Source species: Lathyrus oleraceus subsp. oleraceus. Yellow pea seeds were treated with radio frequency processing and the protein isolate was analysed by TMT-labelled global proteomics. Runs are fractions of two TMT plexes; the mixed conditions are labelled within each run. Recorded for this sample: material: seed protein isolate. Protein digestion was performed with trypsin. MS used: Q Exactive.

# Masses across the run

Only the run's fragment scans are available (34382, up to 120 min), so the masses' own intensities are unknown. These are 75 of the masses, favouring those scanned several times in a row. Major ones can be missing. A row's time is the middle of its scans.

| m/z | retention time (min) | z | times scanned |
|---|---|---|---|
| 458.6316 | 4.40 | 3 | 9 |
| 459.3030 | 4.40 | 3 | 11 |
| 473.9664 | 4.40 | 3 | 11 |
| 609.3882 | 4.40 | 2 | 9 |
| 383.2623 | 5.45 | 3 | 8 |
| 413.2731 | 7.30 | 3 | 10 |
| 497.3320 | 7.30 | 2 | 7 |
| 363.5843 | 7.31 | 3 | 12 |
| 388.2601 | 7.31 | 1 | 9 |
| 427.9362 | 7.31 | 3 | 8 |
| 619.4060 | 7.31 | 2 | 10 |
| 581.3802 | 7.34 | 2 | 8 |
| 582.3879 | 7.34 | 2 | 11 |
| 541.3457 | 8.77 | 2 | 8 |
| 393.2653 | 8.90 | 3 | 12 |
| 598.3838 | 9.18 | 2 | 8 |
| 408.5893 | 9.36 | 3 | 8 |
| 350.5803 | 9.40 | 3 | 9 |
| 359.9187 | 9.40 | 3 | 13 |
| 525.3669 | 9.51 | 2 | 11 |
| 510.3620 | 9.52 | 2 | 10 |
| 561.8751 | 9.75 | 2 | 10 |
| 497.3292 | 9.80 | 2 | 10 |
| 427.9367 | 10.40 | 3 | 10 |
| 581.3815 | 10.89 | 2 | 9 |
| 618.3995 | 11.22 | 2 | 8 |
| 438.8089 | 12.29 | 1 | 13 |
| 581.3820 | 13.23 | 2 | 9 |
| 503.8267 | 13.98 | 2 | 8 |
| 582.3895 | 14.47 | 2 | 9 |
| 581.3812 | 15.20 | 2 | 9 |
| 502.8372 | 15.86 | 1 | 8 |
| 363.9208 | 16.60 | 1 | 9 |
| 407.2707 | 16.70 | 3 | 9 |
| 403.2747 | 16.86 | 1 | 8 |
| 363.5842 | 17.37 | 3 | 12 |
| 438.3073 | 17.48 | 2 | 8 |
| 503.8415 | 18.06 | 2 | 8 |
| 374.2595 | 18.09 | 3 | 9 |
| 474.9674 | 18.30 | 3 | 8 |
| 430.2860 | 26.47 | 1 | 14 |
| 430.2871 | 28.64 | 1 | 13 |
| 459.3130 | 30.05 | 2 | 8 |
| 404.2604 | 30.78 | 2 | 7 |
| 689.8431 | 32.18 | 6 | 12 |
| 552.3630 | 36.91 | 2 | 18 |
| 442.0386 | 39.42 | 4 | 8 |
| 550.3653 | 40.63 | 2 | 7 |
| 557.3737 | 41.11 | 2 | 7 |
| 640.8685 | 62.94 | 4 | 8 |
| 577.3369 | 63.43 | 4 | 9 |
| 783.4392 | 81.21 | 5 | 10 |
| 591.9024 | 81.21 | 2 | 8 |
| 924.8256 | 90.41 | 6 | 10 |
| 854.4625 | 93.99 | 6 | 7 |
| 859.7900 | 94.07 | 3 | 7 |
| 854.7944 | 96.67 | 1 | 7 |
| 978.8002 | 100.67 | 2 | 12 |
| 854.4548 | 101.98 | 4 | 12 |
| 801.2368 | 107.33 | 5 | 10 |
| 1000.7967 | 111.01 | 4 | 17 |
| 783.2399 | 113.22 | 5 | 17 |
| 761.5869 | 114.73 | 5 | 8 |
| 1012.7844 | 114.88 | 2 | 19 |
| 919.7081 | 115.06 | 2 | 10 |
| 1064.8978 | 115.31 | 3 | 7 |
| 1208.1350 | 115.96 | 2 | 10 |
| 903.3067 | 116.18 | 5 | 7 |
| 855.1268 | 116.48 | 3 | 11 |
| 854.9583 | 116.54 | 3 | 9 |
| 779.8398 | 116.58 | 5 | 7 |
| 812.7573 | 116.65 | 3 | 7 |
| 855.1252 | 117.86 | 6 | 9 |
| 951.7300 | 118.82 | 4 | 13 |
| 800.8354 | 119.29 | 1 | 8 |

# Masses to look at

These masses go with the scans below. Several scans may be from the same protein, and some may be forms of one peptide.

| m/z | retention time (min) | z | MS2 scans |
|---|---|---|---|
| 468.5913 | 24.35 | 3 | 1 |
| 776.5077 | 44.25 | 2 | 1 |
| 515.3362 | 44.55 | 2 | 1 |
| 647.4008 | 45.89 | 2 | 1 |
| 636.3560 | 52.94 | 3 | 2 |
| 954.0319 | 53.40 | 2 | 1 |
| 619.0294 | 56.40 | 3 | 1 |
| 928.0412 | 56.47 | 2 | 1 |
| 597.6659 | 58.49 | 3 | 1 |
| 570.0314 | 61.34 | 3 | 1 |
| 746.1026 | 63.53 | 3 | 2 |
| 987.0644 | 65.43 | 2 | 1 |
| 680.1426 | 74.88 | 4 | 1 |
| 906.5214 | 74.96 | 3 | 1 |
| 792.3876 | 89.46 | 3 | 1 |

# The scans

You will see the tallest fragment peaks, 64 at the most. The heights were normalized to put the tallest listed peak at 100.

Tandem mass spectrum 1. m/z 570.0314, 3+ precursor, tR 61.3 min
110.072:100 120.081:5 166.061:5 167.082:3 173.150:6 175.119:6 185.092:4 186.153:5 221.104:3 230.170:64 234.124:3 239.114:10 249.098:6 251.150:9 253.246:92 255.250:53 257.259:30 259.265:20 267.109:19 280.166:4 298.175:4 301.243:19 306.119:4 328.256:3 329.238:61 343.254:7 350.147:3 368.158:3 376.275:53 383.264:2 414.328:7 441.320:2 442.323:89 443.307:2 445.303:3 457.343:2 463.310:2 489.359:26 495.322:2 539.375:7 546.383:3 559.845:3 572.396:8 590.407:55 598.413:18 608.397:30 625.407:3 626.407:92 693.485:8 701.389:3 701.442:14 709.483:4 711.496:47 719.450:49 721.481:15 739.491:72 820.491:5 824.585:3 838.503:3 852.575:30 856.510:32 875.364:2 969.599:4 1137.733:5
Annotation: H immonium = 110.072, b(4) = 626.407, b(2) = 442.323, b(5) = 739.491, intact tag = 230.170, b(1) = 329.238, y(3) = 590.407, y(1) = 376.275, y(4) = 719.450, a(5) = 711.496, y(5) = 856.510, b(6) = 852.575, b(4)-H2O = 608.397, y(2) = 489.359, a(1) = 301.243, internal HE = 267.109, a(4) = 598.413, b(5)-H2O = 721.481, y(4)-H2O = 701.442, internal HE-CO = 239.114, internal IH = 251.150, y(3)-H2O = 572.396, a(2) = 414.328, b(3) = 539.375, internal HE-H2O = 249.098, y(6) = 969.599, internal LPS-H2O = 280.166, internal LPS = 298.175, internal PS = 185.092, internal HET = 368.158, b(8)(2+) = 559.845, internal HET-H2O = 350.147, a(6) = 824.585, y(5)-H2O = 838.503, internal PS-H2O = 167.082, b(7)(2+) = 495.322
Leading candidate: [TMT6plex]-VLPSIIHETLK[TMT6plex], 0.99
Source protein: Prohibitin (KIW84_032909, A0A9D5AZA5)

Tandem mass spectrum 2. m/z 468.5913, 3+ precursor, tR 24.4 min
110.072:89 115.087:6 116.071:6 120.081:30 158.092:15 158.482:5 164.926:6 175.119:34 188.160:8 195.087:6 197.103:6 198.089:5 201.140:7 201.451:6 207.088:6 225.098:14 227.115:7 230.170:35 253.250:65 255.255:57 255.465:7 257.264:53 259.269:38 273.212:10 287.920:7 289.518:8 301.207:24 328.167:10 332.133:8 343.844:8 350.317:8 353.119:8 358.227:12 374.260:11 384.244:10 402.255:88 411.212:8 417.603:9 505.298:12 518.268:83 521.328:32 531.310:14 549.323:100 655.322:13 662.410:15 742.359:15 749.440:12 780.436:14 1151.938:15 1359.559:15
Annotation: b(3) = 549.323, H immonium = 110.072, b(2) = 402.255, y(5) = 518.268, intact tag = 230.170, y(1) = 175.119, a(3) = 521.328, F immonium = 120.081, b(1) = 301.207, y(7) = 742.359, y(1)-NH3 = 158.092, b(4) = 662.410, b(3)-H2O = 531.310, internal SH = 225.098, y(6) = 655.322, b(5) = 749.440, a(2) = 374.260, y(6)(2+) = 328.167, a(1) = 273.212, b(2)-H2O = 384.244, internal HG = 195.087, internal SH-CO = 197.103, internal SH-H2O = 207.088
Leading candidate: [TMT6plex]-ATFISHGNTAR, 0.99
Source protein: Acyl-[acyl-carrier-protein] desaturase (KIW84_073101, A0A9D4ZWV4)

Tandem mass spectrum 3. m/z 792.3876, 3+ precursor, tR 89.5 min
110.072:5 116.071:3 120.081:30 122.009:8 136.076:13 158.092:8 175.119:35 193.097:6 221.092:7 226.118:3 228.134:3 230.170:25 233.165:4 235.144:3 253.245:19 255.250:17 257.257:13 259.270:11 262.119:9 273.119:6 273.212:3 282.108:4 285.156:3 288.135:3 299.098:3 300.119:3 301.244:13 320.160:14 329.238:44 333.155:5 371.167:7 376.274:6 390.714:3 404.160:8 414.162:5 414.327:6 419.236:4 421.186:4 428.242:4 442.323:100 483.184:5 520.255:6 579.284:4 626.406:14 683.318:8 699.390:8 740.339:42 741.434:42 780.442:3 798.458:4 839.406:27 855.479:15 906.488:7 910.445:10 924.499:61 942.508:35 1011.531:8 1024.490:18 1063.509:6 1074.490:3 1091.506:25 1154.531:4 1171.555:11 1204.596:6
Annotation: b(2) = 442.323, b(7)-H2O = 924.499, b(1) = 329.238, y(6) = 740.339, b(5) = 741.434, b(7) = 942.508, y(1) = 175.119, F immonium = 120.081, y(7) = 839.406, intact tag = 230.170, b(8) = 1091.506, y(9) = 1024.490, b(6) = 855.479, b(4) = 626.406, internal VGY = 320.160, Y immonium = 136.076, a(1) = 301.244, y(10) = 1171.555, y(8) = 910.445, internal FN = 262.119, y(5) = 683.318, y(3)-NH3 = 404.160, y(1)-NH3 = 158.092, internal GY = 221.092, y(2)-NH3 = 273.119, b(9) = 1204.596, y(4) = 520.255, a(8) = 1063.509, internal GY-CO = 193.097, a(2) = 414.327, y(5)-H2O(2+) = 333.155, internal PSDN = 414.162, y(3) = 421.186, y(10)-NH3 = 1154.531, internal PSD-H2O = 282.108, internal PSD = 300.119, internal NAV = 285.156, internal AVG = 228.134
Leading candidate: [+229.1629]-VIPSDNSC[+45.9877]LFNAVGYVMDR, 0.90
Source protein: Ubiquitin thioesterase OTU (KIW84_020301, A0A9D5B7N9)

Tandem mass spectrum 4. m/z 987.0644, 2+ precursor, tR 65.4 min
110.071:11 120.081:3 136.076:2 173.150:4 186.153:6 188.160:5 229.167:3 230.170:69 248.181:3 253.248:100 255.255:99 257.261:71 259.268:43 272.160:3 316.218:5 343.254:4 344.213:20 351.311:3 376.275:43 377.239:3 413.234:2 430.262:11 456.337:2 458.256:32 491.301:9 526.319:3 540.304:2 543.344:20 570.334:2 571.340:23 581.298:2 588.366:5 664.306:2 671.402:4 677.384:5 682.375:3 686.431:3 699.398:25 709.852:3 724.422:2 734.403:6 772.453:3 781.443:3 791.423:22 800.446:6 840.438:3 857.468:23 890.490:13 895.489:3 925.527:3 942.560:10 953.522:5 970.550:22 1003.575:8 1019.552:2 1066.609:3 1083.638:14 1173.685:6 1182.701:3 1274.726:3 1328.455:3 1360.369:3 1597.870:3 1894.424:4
Annotation: intact tag = 230.170, y(1) = 376.275, b(2) = 458.256, b(4) = 699.398, b(3) = 571.340, b(6) = 857.468, b(7) = 970.550, y(5) = 791.423, b(1) = 344.213, a(3) = 543.344, b(8) = 1083.638, y(6) = 890.490, a(2) = 430.262, a(7) = 942.560, y(2) = 491.301, y(7) = 1003.575, b(5) = 800.446, y(9) = 1173.685, y(4) = 734.403, a(1) = 316.218, y(3) = 677.384, b(7)-NH3 = 953.522, a(4) = 671.402, y(10) = 1274.726, b(6)-NH3 = 840.438, b(9) = 1182.701, internal TGL = 272.160, a(5) = 772.453, b(8)-NH3 = 1066.609, b(4)-NH3 = 682.375
Leading candidate: [TMT6plex]-NNLQTGLIVGGWDK[TMT6plex], 0.99
Source protein: Proteasome subunit beta (KIW84_050865, A0A9D4WIJ8)

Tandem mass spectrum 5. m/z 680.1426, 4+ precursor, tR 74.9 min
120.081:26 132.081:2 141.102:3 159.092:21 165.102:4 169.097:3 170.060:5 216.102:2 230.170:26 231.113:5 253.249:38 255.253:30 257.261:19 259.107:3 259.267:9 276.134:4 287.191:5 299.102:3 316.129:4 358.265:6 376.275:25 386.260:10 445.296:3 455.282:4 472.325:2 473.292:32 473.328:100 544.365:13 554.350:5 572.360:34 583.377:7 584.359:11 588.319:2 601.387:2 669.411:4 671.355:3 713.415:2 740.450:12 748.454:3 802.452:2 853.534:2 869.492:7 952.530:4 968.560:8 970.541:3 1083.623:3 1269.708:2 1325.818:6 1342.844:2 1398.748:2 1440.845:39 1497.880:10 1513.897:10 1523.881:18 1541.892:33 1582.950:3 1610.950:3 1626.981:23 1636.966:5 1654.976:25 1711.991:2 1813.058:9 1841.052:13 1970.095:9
Annotation: y(2) = 473.328, b(10) = 1440.845, b(4) = 572.360, b(11) = 1541.892, b(3) = 473.292, intact tag = 230.170, F immonium = 120.081, b(12) = 1654.976, y(1) = 376.275, a(12) = 1626.981, W immonium = 159.092, b(11)-H2O = 1523.881, a(4) = 544.365, b(13) = 1841.052, b(6) = 740.450, y(3)-NH3 = 584.359, a(11) = 1513.897, b(2) = 386.260, a(13) = 1813.058, b(14) = 1970.095, b(8) = 968.560, internal PALDK[TMT6plex]D = 869.492, y(3)-H2O = 583.377, b(9) = 1325.818, a(2) = 358.265, b(4)-H2O = 554.350, b(1) = 287.191, b(12)-H2O = 1636.966, b(5) = 669.411, internal FQ = 276.134, internal WE = 316.129, b(3)-H2O = 455.282, a(3) = 445.296, y(4) = 748.454, internal PA = 169.097, internal PA-CO = 141.102, y(3) = 601.387, internal DK[TMT6plex]D = 588.319, b(7) = 853.534
Leading candidate: [TMT6plex]-GVSVPALDK[TMT6plex]DTLWEFQPK[TMT6plex], 0.99
Source protein: V-type proton ATPase catalytic subunit A (KIW84_076861, A0A9D4VYX9)

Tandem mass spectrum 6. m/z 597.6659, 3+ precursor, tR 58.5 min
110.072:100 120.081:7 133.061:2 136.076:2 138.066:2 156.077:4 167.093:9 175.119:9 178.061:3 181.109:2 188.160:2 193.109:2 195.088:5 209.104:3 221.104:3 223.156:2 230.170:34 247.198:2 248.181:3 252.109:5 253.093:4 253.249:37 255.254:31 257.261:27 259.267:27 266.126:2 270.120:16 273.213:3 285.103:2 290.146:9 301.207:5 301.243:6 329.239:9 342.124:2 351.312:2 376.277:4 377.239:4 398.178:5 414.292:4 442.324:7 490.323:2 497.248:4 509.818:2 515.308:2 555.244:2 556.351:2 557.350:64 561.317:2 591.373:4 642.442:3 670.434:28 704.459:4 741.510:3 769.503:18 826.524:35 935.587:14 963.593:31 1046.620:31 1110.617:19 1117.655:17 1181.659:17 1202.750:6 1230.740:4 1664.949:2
Annotation: H immonium = 110.072, b(3) = 557.350, b(6) = 826.524, intact tag = 230.170, b(8)-CH4SO = 1046.620, b(4) = 670.434, b(8) = 1110.617, b(5) = 769.503, b(9)-CH4SO = 1117.655, b(9) = 1181.659, y(2) = 270.120, b(1) = 329.239, internal GH-CO = 167.093, b(2) = 442.324, a(1) = 301.243, internal GH = 195.088, y(4) = 398.178, y(2)-H2O = 252.109, b(10)-CH4SO = 1230.740, y(5) = 497.248, y(2)-NH3 = 253.093, a(4) = 642.442, internal AH = 209.104, a(5) = 741.510, internal GAH = 266.126, y(1) = 133.061, internal AH-CO = 181.109, internal GHM[Oxidation] = 342.124, internal HM[Oxidation] = 285.103
Leading candidate: [TMT6plex]-VLDLVGHM[Oxidation]ALVGAHN, 0.99
Source protein: Glyceraldehyde-3-phosphate dehydrogenase (KIW84_010293, A0A9D5BDK3)

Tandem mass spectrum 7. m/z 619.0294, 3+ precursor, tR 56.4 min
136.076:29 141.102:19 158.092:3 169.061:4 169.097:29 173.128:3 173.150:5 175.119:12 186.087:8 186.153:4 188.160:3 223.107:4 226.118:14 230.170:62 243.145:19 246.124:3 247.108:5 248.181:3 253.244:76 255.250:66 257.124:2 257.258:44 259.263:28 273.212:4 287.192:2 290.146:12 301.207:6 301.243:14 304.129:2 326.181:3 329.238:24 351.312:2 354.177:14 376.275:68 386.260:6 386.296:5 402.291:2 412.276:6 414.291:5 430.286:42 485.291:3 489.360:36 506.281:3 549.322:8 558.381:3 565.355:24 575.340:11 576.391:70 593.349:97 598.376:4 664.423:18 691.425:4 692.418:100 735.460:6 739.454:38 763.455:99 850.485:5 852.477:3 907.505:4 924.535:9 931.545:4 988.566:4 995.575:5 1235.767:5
Annotation: b(4) = 692.418, b(5) = 763.455, b(3) = 593.349, y(3) = 576.391, y(1) = 376.275, intact tag = 230.170, b(2) = 430.286, y(4) = 739.454, y(2) = 489.360, Y immonium = 136.076, internal AP = 169.097, b(1) = 329.238, a(3) = 565.355, internal AP-CO = 141.102, a(4) = 664.423, internal PAGQ = 354.177, a(1) = 301.243, internal PAG = 226.118, b(3)-H2O = 575.340, y(6) = 924.535, internal GQ = 186.087, a(5) = 735.460, b(2)-H2O = 412.276, y(7) = 995.575, y(5)-NH3 = 850.485, b(7) = 931.545, b(8) = 988.566, y(6)-NH3 = 907.505, y(3)-H2O = 558.381, internal GQ-CO = 158.092, internal AGQ = 257.124, a(2) = 402.291
Leading candidate: [TMT6plex]-VTYVAPAGQYSLK[TMT6plex], 0.99
Source protein: V-type proton ATPase catalytic subunit A (KIW84_076861, A0A9D4VYX9)

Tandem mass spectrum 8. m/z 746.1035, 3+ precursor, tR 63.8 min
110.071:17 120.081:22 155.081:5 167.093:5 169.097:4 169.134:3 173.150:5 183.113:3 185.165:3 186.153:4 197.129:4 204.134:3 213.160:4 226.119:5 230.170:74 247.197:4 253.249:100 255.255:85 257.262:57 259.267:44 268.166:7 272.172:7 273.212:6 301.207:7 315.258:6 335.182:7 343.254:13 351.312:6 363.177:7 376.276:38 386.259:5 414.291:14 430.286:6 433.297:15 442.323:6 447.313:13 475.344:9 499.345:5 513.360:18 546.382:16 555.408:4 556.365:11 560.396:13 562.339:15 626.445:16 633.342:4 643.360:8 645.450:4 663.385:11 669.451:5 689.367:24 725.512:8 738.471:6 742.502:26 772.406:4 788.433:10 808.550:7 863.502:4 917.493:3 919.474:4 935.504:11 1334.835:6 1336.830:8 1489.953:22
Annotation: no ion series assigned
Leading candidate: unknown

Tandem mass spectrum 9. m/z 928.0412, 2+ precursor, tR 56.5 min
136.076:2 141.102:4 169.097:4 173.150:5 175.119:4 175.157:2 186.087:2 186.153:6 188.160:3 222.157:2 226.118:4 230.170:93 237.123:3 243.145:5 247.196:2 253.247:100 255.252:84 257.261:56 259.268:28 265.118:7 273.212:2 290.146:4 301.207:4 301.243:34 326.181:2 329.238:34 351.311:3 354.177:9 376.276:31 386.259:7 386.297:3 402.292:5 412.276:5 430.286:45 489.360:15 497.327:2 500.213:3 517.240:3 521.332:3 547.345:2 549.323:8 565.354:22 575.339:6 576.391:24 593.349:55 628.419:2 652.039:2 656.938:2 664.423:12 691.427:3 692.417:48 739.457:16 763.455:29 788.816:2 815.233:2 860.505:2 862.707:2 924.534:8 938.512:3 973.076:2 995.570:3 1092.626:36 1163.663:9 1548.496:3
The same neutral mass as scan 7, at another charge and at about the same time. Shared peaks include that scan's b(4), b(5), y(1), y(2), y(3), y(4), y(6) and y(7).
Annotation: intact tag = 230.170, b(3) = 593.349, b(4) = 692.417, b(2) = 430.286, y(8) = 1092.626, b(1) = 329.238, a(1) = 301.243, y(1) = 376.276, b(5) = 763.455, y(3) = 576.391, a(3) = 565.354, y(4) = 739.457, y(2) = 489.360, a(4) = 664.423, internal PAGQ = 354.177, y(9) = 1163.663, y(6) = 924.534, internal TY = 265.118, b(3)-H2O = 575.339, b(2)-H2O = 412.276, a(2) = 402.292, internal AP-CO = 141.102, internal PAG = 226.118, internal AP = 169.097, y(7) = 995.570, internal TY-CO = 237.123, internal PAGQY = 517.240, Y immonium = 136.076, b(6) = 860.505, internal GQ = 186.087
Leading candidate: [TMT6plex]-VTYVAPAGQYSLK[TMT6plex], 0.99
Source protein: V-type proton ATPase catalytic subunit A (KIW84_076861, A0A9D4VYX9)

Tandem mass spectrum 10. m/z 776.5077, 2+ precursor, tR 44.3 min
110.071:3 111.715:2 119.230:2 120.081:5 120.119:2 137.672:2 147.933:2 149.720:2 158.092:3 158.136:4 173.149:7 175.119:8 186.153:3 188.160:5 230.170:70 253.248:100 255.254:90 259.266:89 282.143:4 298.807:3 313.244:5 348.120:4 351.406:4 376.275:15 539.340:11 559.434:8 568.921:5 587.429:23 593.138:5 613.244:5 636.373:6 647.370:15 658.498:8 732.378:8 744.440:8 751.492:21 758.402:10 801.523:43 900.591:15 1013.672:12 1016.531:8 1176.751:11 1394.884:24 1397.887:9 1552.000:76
Annotation: p = 1552.000, intact tag = 230.170, b(3) = 801.523, b(1) = 587.429, y(4) = 751.492, b(4) = 900.591, y(1) = 376.275, b(5) = 1013.672, b(6) = 1176.751, y(2) = 539.340, a(1) = 559.434, a(2) = 658.498
Leading candidate: [TMT6plex]-K[TMT6plex]VDVIYK[TMT6plex], 0.95
Source protein: Ribosome-recycling factor, chloroplastic (KIW84_061683, A0A9D4W348)

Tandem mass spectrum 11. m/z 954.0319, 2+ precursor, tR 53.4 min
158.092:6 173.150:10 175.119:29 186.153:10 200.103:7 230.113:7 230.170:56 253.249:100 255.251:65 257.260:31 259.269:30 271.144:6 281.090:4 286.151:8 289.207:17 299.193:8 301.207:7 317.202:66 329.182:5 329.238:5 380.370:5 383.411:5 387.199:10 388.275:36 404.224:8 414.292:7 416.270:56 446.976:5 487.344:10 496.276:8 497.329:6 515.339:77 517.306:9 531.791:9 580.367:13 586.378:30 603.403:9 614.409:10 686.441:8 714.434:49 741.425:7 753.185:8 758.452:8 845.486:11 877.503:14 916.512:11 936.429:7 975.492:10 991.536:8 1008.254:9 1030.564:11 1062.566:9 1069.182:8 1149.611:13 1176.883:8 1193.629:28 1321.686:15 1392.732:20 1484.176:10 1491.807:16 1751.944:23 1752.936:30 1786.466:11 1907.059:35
Annotation: b(3) = 515.339, b(1) = 317.202, b(2) = 416.270, intact tag = 230.170, b(5) = 714.434, a(2) = 388.275, p = 1907.059, b(4) = 586.378, y(1) = 175.119, y(10) = 1193.629, y(12) = 1392.732, a(1) = 289.207, y(13) = 1491.807, y(11) = 1321.686, b(6) = 877.503, b(9) = 1149.611, y(7) = 845.486, y(8) = 916.512, y(9) = 1030.564, a(3) = 487.344, y(3)-NH3 = 387.199, y(4) = 517.306, b(8) = 1062.566, a(5) = 686.441, y(2)-NH3 = 286.151, y(6) = 758.452, y(3) = 404.224, b(7) = 991.536, y(6)-NH3 = 741.425, internal AQ = 200.103, internal TQ = 230.113, b(3)-H2O = 497.329, y(1)-NH3 = 158.092, internal SQL = 329.182
Leading candidate: [TMT6plex]-SVVAQYNASQLITQR, 0.99
Source protein: Prohibitin (KIW84_032909, A0A9D5AZA5)

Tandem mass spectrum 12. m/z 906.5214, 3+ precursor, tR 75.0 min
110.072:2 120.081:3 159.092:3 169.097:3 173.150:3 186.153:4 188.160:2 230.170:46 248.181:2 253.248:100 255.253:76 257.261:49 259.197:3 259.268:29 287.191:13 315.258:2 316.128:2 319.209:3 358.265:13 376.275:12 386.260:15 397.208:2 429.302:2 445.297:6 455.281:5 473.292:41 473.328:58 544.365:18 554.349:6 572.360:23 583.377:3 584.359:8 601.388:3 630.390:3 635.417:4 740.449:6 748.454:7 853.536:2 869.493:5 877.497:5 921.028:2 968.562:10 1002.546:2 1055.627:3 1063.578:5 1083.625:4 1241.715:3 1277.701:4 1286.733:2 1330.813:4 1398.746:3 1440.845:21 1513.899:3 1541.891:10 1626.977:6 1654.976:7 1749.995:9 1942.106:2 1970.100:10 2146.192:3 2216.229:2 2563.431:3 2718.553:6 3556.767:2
The same neutral mass as scan 5, in a different charge state and at about the same time. Shared peaks include that scan's b(10), b(11), b(12), b(14), y(1), y(2), y(3) and y(4).
Annotation: y(2) = 473.328, intact tag = 230.170, b(3) = 473.292, b(4) = 572.360, b(10) = 1440.845, a(4) = 544.365, b(2) = 386.260, b(1) = 287.191, a(2) = 358.265, y(1) = 376.275, b(14) = 1970.100, b(11) = 1541.891, b(8) = 968.562, y(10) = 1749.995, y(3)-NH3 = 584.359, y(4) = 748.454, b(12) = 1654.976, a(3) = 445.297, b(4)-H2O = 554.349, a(12) = 1626.977, b(6) = 740.449, y(6) = 1063.578, internal PALDK[TMT6plex]D = 869.493, b(3)-H2O = 455.281, y(5) = 877.497, y(8) = 1277.701, W immonium = 159.092, F immonium = 120.081, y(3) = 601.388, y(14) = 2146.192, a(1) = 259.197, a(11) = 1513.899, y(3)-H2O = 583.377, internal PA = 169.097, b(13)(2+) = 921.028, a(14) = 1942.106, internal WE = 316.128, internal PALD = 397.208, b(7) = 853.536
Leading candidate: [TMT6plex]-GVSVPALDK[TMT6plex]DTLWEFQPK[TMT6plex], 0.99
Source protein: V-type proton ATPase catalytic subunit A (KIW84_076861, A0A9D4VYX9)

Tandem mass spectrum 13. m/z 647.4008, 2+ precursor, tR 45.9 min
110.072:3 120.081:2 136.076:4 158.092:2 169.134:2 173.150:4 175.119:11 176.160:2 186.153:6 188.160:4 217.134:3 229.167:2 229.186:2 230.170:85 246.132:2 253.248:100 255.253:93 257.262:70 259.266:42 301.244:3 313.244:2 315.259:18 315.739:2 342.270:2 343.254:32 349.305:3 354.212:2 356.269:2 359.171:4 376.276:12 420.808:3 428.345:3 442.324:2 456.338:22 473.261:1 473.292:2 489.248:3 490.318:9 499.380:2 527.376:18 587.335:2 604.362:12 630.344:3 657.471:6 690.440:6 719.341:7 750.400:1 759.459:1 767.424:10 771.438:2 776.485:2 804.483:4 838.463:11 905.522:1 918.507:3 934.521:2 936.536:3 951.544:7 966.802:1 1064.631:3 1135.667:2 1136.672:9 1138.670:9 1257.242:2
Annotation: intact tag = 230.170, b(1) = 343.254, b(2) = 456.338, b(3) = 527.376, a(1) = 315.259, y(1) = 376.276, y(3) = 604.362, y(5) = 838.463, y(4) = 767.424, y(2) = 490.318, y(6) = 951.544, b(4) = 690.440, Y immonium = 136.076, b(5) = 804.483, a(2) = 428.345, y(3)-NH3 = 587.335, a(3) = 499.380, a(5) = 776.485, y(6)-NH3 = 934.521, y(2)-NH3 = 473.292, y(4)-NH3 = 750.400
Leading candidate: [TMT6plex]-LLAYNNK[TMT6plex], 0.99
Source protein: Proteasome subunit beta (KIW84_050865, A0A9D4WIJ8)

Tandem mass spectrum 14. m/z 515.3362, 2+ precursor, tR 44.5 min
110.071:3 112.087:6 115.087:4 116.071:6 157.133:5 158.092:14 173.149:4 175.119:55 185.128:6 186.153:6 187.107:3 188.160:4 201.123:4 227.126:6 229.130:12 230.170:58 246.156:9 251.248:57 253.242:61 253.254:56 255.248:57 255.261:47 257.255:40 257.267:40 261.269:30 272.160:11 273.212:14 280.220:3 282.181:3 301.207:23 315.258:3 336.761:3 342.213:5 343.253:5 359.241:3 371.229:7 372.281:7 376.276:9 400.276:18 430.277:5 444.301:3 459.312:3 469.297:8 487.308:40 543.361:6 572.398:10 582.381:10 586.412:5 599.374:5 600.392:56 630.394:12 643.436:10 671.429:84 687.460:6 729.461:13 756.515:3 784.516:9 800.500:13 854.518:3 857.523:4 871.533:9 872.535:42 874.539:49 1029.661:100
Annotation: p = 1029.661, b(5) = 671.429, intact tag = 230.170, b(4) = 600.392, y(1) = 175.119, b(3) = 487.308, b(1) = 301.207, b(2) = 400.276, y(1)-NH3 = 158.092, a(1) = 273.212, y(7) = 729.461, y(2)-NH3 = 229.130, y(6) = 630.394, internal SLA = 272.160, a(4) = 572.398, b(4)-H2O = 582.381, a(5) = 643.436, y(2) = 246.156, b(6) = 784.516, b(3)-H2O = 469.297, a(2) = 372.281, internal VSLA = 371.229, R-NH3 immonium = 112.087, y(5) = 543.361, y(4) = 430.277, y(3)-NH3 = 342.213, y(3) = 359.241, a(3) = 459.312, a(6) = 756.515
Leading candidate: [TMT6plex]-AVSLAIAR, 0.99
Source protein: Proteasome subunit beta (KIW84_050865, A0A9D4WIJ8)

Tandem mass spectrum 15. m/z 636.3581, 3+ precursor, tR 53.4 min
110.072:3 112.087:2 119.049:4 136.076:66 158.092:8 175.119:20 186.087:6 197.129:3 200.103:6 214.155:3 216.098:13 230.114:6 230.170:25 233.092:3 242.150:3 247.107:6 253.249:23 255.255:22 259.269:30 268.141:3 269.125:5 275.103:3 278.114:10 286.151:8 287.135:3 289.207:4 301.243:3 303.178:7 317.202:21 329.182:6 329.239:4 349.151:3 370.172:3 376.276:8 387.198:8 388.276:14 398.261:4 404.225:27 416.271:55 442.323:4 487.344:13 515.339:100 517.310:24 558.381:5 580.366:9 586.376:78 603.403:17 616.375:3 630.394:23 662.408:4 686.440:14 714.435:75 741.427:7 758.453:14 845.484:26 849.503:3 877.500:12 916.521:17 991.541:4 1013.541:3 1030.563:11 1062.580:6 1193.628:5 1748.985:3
The same neutral mass as scan 11, in a different charge state and at about the same time. Shared peaks include that scan's y(1), y(3), y(4), y(6), y(7), y(8), y(9) and y(10).
Annotation: b(3) = 515.339, b(4) = 586.376, b(5) = 714.435, Y immonium = 136.076, b(2) = 416.271, y(3) = 404.225, y(7) = 845.484, intact tag = 230.170, y(4) = 517.310, y(5) = 630.394, b(1) = 317.202, y(1) = 175.119, y(8) = 916.521, a(5) = 686.440, y(6) = 758.453, a(2) = 388.276, internal SQ = 216.098, a(3) = 487.344, b(6) = 877.500, y(9) = 1030.563, internal YN = 278.114, y(1)-NH3 = 158.092, y(3)-NH3 = 387.198, y(2)-NH3 = 286.151, y(6)-NH3 = 741.427, y(2) = 303.178, internal SQL = 329.182, b(8) = 1062.580, internal TQ = 230.114, internal AQ = 200.103, internal NA = 186.087, a(4) = 558.381, y(10) = 1193.628, internal ASQ-H2O = 269.125, b(7) = 991.541, b(2)-H2O = 398.261, a(1) = 289.207, internal ASQ = 287.135, a(6) = 849.503, internal QL-CO = 214.155, y(9)-NH3 = 1013.541, internal YNA = 349.151, internal QL = 242.150, R-NH3 immonium = 112.087
Leading candidate: [TMT6plex]-SVVAQYNASQLITQR, 0.99
Source protein: Prohibitin (KIW84_032909, A0A9D5AZA5)

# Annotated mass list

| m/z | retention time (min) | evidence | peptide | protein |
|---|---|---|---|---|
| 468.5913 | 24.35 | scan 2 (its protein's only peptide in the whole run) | [TMT6plex]-ATFISHGNTAR | Acyl-[acyl-carrier-protein] desaturase (A0A9D4ZWV4) (rests on one peptide) |
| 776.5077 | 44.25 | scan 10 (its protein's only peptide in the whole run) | [TMT6plex]-K[TMT6plex]VDVIYK[TMT6plex] | Ribosome-recycling factor, chloroplastic (A0A9D4W348) (rests on one peptide) |
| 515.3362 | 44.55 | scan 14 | [TMT6plex]-AVSLAIAR | Proteasome subunit beta (A0A9D4WIJ8) |
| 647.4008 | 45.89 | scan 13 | [TMT6plex]-LLAYNNK[TMT6plex] | Proteasome subunit beta (A0A9D4WIJ8) |
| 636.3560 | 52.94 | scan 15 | [TMT6plex]-SVVAQYNASQLITQR | Prohibitin (A0A9D5AZA5) |
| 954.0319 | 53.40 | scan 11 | [TMT6plex]-SVVAQYNASQLITQR | Prohibitin (A0A9D5AZA5) |
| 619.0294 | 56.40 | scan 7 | [TMT6plex]-VTYVAPAGQYSLK[TMT6plex] | V-type proton ATPase catalytic subunit A (A0A9D4VYX9) |
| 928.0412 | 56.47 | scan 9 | [TMT6plex]-VTYVAPAGQYSLK[TMT6plex] | V-type proton ATPase catalytic subunit A (A0A9D4VYX9) |
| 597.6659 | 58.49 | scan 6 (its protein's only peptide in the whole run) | [TMT6plex]-VLDLVGHM[Oxidation]ALVGAHN | Glyceraldehyde-3-phosphate dehydrogenase (A0A9D5BDK3) (rests on one peptide) |
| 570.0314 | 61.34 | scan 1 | [TMT6plex]-VLPSIIHETLK[TMT6plex] | Prohibitin (A0A9D5AZA5) |
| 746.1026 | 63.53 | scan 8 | unlabelled | - |
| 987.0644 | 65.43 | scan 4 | [TMT6plex]-NNLQTGLIVGGWDK[TMT6plex] | Proteasome subunit beta (A0A9D4WIJ8) |
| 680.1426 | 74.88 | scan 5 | [TMT6plex]-GVSVPALDK[TMT6plex]DTLWEFQPK[TMT6plex] | V-type proton ATPase catalytic subunit A (A0A9D4VYX9) |
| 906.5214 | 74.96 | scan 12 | [TMT6plex]-GVSVPALDK[TMT6plex]DTLWEFQPK[TMT6plex] | V-type proton ATPase catalytic subunit A (A0A9D4VYX9) |
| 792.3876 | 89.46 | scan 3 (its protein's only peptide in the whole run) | [+229.1629]-VIPSDNSC[+45.9877]LFNAVGYVMDR | Ubiquitin thioesterase OTU (A0A9D5B7N9) (rests on one peptide) |

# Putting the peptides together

- Scans 1, 11 and 15: 2 peptides of Prohibitin (KIW84_032909, A0A9D5AZA5). These scans cover residues 99-124 of its 300 residues.
- Scans 4, 13 and 14: 3 peptides of Proteasome subunit beta (KIW84_050865, A0A9D4WIJ8). These scans cover residues 98-118 and 172-179 of its 232 residues.
- Scans 5, 7, 9 and 12: 2 peptides of V-type proton ATPase catalytic subunit A (KIW84_076861, A0A9D4VYX9). These scans cover residues 124-141 and 178-190 of its 623 residues.